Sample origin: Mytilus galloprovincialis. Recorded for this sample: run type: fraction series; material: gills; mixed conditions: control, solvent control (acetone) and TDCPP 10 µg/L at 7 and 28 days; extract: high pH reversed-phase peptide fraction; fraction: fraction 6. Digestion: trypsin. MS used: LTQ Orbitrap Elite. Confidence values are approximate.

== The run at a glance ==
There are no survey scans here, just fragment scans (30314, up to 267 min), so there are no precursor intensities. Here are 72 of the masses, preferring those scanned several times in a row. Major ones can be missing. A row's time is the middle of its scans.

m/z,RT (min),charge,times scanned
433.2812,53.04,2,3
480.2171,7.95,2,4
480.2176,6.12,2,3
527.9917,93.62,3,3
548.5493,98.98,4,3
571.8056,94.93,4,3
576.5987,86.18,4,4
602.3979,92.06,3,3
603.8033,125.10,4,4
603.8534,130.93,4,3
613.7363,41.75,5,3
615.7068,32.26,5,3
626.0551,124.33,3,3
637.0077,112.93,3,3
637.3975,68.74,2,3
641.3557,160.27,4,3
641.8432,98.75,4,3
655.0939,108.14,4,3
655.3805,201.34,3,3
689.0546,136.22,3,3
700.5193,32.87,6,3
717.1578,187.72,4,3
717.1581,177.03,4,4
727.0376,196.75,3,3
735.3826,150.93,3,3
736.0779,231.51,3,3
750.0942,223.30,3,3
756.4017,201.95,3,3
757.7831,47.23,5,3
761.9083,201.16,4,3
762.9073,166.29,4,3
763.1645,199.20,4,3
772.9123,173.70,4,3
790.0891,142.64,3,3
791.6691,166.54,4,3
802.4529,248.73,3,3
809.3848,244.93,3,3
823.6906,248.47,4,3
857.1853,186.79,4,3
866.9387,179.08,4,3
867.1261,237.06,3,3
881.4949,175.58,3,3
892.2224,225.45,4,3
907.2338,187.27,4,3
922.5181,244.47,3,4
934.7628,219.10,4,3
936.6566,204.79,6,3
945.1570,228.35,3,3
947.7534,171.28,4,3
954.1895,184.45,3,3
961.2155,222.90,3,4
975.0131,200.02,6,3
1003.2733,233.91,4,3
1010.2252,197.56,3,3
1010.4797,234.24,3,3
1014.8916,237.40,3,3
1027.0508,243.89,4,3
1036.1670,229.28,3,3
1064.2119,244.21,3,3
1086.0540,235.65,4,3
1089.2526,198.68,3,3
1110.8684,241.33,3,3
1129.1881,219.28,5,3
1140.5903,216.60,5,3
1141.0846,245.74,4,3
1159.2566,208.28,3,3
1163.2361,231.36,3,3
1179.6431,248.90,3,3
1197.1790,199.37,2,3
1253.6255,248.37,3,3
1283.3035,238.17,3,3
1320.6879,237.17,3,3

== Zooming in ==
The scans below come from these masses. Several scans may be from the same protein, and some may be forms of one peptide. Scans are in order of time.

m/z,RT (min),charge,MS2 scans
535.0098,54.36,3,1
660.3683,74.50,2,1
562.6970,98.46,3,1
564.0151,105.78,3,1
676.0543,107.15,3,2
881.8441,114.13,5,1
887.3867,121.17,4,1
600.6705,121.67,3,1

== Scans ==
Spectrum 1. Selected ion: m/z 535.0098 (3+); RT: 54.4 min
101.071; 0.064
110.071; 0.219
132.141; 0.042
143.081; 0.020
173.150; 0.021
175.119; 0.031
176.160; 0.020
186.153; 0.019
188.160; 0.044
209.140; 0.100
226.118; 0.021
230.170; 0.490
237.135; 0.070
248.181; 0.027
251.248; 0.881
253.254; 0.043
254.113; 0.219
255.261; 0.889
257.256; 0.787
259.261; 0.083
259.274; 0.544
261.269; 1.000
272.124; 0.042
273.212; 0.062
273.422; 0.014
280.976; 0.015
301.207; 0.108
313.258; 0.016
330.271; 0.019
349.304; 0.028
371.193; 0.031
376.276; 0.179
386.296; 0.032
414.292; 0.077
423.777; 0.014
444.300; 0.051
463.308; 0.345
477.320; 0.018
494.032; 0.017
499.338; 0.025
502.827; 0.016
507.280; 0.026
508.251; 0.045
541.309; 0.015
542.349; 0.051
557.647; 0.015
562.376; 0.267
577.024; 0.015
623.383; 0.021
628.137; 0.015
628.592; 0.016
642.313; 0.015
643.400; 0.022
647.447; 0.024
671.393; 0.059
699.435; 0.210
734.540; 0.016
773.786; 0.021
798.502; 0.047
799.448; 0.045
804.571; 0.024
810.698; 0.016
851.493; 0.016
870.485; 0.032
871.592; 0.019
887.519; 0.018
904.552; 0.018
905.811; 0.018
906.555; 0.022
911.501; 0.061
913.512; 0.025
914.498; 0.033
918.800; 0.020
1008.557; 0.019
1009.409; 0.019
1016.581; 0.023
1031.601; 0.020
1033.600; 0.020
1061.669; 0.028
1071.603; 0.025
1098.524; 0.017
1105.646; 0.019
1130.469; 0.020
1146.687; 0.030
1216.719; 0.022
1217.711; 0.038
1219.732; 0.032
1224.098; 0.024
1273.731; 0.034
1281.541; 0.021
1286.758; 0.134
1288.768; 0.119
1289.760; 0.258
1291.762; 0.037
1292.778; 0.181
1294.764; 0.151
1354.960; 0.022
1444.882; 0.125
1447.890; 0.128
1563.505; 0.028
Proposed sequence: (tmt)-AIQEQAK(tmt)K(tmt), probable
Peaks accounted for: 376.276: y1 | 804.571: y3 | 1061.669: y5 | 301.207: b1 | 414.292: b2 | 542.349: b3 | 671.393: b4 | 799.448: b5 | 870.485: b6 | 643.400: y7-NH3^2+ | 273.212: a1 | 386.296: a2 | 101.071: imm Q | 230.170: intact tag

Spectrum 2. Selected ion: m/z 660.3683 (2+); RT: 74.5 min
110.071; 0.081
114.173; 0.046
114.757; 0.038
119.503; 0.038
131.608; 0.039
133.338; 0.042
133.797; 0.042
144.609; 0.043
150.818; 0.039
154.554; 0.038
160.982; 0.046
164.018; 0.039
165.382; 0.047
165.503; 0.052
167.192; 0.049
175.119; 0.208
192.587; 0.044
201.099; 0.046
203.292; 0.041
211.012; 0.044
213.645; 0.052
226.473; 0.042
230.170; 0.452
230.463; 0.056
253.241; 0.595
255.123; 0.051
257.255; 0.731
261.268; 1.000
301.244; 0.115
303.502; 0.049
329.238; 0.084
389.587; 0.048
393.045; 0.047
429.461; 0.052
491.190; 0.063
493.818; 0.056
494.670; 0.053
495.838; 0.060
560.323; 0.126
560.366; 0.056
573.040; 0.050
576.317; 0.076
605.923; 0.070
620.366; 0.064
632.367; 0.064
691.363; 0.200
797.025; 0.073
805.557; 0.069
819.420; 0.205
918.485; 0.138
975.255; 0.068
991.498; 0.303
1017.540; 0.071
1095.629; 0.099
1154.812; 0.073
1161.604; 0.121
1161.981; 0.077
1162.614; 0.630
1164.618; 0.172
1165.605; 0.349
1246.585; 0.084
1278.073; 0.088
Proposed sequence: (tmt)-VSSGMQVVQR, secure
Peaks accounted for: 175.119: y1 | 991.498: y9 | 329.238: b1 | 560.323: b4 | 691.363: b5 | 819.420: b6 | 918.485: b7 | 301.244: a1 | 230.170: intact tag

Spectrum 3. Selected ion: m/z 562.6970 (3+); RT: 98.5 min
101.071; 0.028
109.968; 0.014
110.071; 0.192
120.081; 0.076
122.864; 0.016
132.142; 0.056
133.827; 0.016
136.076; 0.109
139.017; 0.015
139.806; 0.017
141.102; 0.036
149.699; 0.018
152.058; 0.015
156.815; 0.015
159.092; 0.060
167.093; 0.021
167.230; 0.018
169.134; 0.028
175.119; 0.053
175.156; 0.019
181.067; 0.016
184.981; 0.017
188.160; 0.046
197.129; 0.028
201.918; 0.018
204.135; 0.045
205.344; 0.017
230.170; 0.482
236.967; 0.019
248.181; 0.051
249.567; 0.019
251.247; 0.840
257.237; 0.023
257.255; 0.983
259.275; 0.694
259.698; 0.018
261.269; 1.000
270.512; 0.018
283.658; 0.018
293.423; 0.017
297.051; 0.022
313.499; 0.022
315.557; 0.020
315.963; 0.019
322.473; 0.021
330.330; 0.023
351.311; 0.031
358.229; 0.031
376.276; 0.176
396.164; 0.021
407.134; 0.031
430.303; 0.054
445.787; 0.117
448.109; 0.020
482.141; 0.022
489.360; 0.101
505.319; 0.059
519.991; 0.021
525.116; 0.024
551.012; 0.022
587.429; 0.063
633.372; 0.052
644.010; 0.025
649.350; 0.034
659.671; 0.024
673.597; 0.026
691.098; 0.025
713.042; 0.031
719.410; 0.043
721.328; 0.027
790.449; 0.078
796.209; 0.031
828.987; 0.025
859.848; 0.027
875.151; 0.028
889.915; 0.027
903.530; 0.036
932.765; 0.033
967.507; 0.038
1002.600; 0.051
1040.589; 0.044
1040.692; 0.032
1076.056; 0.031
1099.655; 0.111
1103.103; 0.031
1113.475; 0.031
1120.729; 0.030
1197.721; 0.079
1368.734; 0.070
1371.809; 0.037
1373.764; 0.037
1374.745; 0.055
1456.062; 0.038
Proposed sequence: (tmt)-K(tmt)PVLADDIK(tmt), probable
Peaks accounted for: 376.276: y1 | 489.360: y2 | 719.410: y4 | 790.449: y5 | 903.530: y6 | 1002.600: y7 | 1099.655: y8 | 587.429: b1 | 1197.721: b7 | 230.170: intact tag

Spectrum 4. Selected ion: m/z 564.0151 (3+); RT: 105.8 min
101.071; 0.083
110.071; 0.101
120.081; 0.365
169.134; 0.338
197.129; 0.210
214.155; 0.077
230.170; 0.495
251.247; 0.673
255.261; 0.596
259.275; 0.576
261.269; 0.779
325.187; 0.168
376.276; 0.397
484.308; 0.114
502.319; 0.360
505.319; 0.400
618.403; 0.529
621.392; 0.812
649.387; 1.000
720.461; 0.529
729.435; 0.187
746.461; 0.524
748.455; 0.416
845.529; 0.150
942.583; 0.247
Proposed sequence: K(tmt)GSFVPVQLEK(tmt), favoured; else (tmt)-KGSFVPVQLEK(tmt), outside chance
Peaks accounted for, taking the likeliest candidate: 376.276: y1 | 505.319: y2 | 618.403: y3 | 746.461: y4 | 845.529: y5 | 942.583: y6 | 502.319: b3 | 649.387: b4 | 748.455: b5 | 729.435: y4-NH3 | 484.308: b3-H2O | 621.392: a4 | 720.461: a5 | 169.134: int(VP-CO) | 197.129: int(VP) | 325.187: int(PVQ) | 101.071: imm Q | 120.081: imm F | 230.170: intact tag

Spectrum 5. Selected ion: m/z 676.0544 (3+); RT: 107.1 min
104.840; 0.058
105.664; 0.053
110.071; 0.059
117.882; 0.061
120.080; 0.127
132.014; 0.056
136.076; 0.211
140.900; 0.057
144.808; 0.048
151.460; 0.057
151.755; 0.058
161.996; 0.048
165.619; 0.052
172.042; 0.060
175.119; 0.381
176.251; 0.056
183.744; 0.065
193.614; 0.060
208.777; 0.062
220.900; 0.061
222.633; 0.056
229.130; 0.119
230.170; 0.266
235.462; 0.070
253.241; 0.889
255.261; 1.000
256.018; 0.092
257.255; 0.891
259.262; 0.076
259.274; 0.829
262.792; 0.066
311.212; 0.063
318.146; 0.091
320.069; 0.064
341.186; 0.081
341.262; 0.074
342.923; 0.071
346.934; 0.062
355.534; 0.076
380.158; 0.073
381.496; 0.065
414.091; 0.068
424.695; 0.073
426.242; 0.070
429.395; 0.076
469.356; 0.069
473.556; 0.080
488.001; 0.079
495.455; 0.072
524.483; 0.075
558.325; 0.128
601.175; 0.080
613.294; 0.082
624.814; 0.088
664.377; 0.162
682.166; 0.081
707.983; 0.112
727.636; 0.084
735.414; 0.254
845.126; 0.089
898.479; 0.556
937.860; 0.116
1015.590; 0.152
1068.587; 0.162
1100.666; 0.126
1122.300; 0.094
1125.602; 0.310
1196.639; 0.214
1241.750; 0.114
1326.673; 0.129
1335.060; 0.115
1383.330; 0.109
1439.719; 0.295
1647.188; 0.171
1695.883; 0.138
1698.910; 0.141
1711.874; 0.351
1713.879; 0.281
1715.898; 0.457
Proposed sequence: (tmt)-K(tmt)NEAGGIYATGFIAR, secure
Peaks accounted for: 175.119: y1 | 664.377: y6 | 735.414: y7 | 898.479: y8 | 1068.587: y10 | 1125.602: y11 | 1196.639: y12 | 1439.719: y14 | 1015.590: b6 | 229.130: y2-NH3 | 120.080: imm F | 136.076: imm Y | 230.170: intact tag

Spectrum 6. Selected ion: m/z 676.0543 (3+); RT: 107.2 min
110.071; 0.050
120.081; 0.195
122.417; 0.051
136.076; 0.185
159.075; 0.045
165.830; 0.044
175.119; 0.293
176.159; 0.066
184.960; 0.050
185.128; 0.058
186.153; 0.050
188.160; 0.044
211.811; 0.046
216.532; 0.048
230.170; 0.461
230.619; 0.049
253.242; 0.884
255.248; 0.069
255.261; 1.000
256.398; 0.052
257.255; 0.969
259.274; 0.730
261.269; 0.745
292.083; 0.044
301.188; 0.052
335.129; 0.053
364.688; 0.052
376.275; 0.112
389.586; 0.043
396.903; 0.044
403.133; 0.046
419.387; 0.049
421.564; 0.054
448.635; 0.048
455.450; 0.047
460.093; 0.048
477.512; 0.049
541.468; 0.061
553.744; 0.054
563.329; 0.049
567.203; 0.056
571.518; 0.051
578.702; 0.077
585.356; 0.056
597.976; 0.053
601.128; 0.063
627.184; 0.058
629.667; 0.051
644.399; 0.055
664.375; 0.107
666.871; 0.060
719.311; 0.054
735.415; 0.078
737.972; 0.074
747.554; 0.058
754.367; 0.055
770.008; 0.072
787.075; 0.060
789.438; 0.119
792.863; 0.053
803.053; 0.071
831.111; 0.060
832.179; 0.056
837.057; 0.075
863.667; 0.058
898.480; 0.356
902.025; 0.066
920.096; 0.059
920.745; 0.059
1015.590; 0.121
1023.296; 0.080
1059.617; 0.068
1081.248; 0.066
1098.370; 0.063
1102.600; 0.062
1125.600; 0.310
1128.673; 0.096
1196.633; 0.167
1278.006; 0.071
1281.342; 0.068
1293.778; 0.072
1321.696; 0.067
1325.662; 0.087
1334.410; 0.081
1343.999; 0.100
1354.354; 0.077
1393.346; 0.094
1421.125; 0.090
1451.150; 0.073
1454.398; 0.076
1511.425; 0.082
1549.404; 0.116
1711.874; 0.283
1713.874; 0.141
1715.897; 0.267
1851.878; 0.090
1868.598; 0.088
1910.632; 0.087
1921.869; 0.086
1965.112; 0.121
Same precursor as scan 5 and at about the same time. Shared peaks include scan 5's b6, y1, y6, y7, y8, y11 and y12.
Proposed sequence: (tmt)-K(tmt)NEAGGIYATGFIAR, secure
Peaks accounted for: 175.119: y1 | 563.329: y5 | 664.375: y6 | 735.415: y7 | 898.480: y8 | 1125.600: y11 | 1196.633: y12 | 1325.662: y13 | 1015.590: b6 | 1128.673: b7 | 120.081: imm F | 136.076: imm Y | 230.170: intact tag

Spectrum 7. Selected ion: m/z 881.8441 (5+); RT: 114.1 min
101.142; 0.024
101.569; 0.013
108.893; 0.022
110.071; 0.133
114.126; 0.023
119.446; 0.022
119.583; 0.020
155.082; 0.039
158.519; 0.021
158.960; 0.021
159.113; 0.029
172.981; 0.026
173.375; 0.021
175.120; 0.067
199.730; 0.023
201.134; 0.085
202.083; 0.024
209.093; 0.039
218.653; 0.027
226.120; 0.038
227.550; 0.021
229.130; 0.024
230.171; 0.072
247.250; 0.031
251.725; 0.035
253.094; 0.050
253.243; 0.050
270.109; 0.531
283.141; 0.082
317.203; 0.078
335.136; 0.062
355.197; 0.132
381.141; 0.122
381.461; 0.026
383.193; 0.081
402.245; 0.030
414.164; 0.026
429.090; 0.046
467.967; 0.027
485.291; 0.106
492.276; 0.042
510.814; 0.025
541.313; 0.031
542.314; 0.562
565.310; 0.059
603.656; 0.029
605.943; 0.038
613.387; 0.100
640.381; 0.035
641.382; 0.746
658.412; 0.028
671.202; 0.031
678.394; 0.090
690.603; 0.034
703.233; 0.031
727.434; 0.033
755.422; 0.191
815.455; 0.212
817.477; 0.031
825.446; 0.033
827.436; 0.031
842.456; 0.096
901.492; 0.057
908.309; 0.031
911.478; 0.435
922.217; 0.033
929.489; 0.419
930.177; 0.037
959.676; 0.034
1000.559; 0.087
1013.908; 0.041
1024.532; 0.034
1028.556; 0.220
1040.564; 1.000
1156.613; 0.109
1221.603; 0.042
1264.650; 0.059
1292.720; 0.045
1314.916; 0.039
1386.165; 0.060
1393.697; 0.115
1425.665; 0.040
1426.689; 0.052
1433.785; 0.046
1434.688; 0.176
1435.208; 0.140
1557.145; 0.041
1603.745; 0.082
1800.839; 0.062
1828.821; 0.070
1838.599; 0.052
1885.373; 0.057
Proposed sequence: (tmt)-SPAGVNSSVQPGDLPGQYQEQGRPSVFESHPQHLYGVAR, probable
Peaks accounted for: 175.120: y1 | 402.245: y4 | 565.310: y5 | 678.394: y6 | 815.455: y7 | 1040.564: y9 | 1264.650: y11 | 1393.697: y12 | 317.203: b1 | 485.291: b3 | 542.314: b4 | 641.382: b5 | 755.422: b6 | 842.456: b7 | 929.489: b8 | 1028.556: b9 | 1156.613: b10 | 229.130: y2-NH3 | 911.478: b8-H2O | 613.387: a5 | 727.434: a6 | 901.492: a8 | 1000.559: a9 | 155.082: int(PG) | 202.083: int(NS) | 226.120: int(QP) | 270.109: int(PGD) | 283.141: int(QPG) | 383.193: int(PGDL) | 110.071: imm H | 230.171: intact tag

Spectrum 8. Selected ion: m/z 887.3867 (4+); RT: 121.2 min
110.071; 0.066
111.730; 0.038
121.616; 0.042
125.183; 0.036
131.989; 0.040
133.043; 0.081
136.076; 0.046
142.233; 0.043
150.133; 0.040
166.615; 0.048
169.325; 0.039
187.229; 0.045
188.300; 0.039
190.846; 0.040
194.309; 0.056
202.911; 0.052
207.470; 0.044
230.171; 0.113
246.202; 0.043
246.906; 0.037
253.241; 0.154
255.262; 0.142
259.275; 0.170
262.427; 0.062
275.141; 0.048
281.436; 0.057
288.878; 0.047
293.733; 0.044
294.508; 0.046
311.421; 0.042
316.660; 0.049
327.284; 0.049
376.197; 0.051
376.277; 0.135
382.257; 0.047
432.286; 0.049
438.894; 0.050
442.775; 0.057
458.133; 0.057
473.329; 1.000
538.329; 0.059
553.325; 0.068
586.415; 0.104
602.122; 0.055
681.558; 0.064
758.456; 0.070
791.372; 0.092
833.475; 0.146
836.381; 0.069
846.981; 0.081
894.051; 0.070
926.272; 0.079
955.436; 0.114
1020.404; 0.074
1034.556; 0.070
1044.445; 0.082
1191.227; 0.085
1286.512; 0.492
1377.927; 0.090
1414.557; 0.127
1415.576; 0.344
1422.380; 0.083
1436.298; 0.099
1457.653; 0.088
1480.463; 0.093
Proposed sequence: (tmt)-WC(cam)NTYC(cam)GDQHAAC(cam)SPDLC(cam)QC(cam)SC(cam)IPK(tmt), probable
Peaks accounted for: 376.277: y1 | 473.329: y2 | 586.415: y3 | 833.475: y5 | 1044.445: y24^3+ | 791.372: b4 | 1286.512: b8 | 1414.557: b9 | 110.071: imm H | 133.043: imm C(cam) | 136.076: imm Y | 230.171: intact tag

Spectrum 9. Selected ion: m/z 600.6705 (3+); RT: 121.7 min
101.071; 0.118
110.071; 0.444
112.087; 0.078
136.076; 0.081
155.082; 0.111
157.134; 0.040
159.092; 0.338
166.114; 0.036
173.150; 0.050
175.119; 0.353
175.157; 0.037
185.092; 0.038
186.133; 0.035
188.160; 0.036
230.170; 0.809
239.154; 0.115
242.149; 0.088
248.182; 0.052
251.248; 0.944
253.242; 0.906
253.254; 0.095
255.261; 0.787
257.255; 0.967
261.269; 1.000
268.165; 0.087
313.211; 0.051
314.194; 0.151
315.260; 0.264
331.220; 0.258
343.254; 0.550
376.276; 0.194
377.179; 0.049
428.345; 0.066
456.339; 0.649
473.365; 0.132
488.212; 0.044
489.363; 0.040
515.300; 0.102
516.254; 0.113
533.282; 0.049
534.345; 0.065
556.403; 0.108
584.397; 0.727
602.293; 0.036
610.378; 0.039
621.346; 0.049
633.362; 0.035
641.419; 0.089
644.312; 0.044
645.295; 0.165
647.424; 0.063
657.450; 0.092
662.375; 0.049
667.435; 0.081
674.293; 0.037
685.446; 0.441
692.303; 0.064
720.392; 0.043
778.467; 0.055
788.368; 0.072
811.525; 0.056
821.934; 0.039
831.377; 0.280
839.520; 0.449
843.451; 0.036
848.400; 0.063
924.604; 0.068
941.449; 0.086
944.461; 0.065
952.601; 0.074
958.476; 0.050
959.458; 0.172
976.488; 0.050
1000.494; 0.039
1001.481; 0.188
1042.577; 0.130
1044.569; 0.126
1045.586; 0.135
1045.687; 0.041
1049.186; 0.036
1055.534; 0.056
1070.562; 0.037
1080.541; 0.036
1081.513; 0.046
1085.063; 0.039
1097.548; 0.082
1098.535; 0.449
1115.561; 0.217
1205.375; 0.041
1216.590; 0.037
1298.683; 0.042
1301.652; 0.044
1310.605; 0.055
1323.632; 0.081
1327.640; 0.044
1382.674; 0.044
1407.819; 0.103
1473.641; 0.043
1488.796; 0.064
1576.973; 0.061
Proposed sequence: (tmt)-IIQTPGLWESDRR, secure
Peaks accounted for: 175.119: y1 | 331.220: y2 | 166.114: y2^2+ | 533.282: y4 | 848.400: y6 | 1115.561: y9 | 343.254: b1 | 456.339: b2 | 584.397: b3 | 685.446: b4 | 839.520: b6 | 952.601: b7 | 313.211: y2-H2O | 314.194: y2-NH3 | 516.254: y4-NH3 | 644.312: y5-H2O | 645.295: y5-NH3 | 831.377: y6-NH3 | 944.461: y7-NH3 | 1000.494: y8-H2O | 1001.481: y8-NH3 | 1097.548: y9-H2O | 1098.535: y9-NH3 | 1327.640: y11-NH3 | 667.435: b4-H2O | 315.260: a1 | 428.345: a2 | 556.403: a3 | 657.450: a4 | 811.525: a6 | 924.604: a7 | 268.165: int(PGL) | 488.212: int(ESDR) | 101.071: imm Q | 112.087: imm R-NH3 | 159.092: imm W | 230.170: intact tag

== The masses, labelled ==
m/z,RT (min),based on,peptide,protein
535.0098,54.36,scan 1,(tmt)-AIQEQAK(tmt)K(tmt),LIM zinc-binding domain-containing protein (A0A8B6GV25)
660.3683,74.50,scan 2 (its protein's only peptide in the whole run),(tmt)-VSSGMQVVQR,Peptidyl-prolyl cis-trans isomerase (A0A8B6GIL4) (rests on one peptide)
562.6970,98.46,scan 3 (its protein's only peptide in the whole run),(tmt)-K(tmt)PVLADDIK(tmt),SCO-spondin (A0A8B6G8E3) (rests on one peptide)
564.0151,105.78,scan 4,K(tmt)GSFVPVQLEK(tmt) (site uncertain),LIM zinc-binding domain-containing protein (A0A8B6GV25)
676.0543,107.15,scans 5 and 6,(tmt)-K(tmt)NEAGGIYATGFIAR,Chitin-binding type-4 domain-containing protein (A0A8B6E4C4)
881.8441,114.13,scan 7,(tmt)-SPAGVNSSVQPGDLPGQYQEQGRPSVFESHPQHLYGVAR,LIM zinc-binding domain-containing protein (A0A8B6GV25)
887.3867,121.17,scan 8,(tmt)-WC(cam)NTYC(cam)GDQHAAC(cam)SPDLC(cam)QC(cam)SC(cam)IPK(tmt),a variant or close relative of Chitin-binding type-4 domain-containing protein (A0A8B6E4C4)
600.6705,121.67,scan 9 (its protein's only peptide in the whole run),(tmt)-IIQTPGLWESDRR,small monomeric GTPase (A0A8B6C036) (rests on one peptide)

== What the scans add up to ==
- Scans 1, 4 and 7: 3 peptides of LIM zinc-binding domain-containing protein (MGAL_10B005440, A0A8B6GV25). These scans cover residues 507-545, 570-577 and 614-624 of its 700 residues.
- Scans 5, 6 and 8: 2 peptides of Chitin-binding type-4 domain-containing protein (MGAL_10B015000, A0A8B6E4C4) or of its close relatives.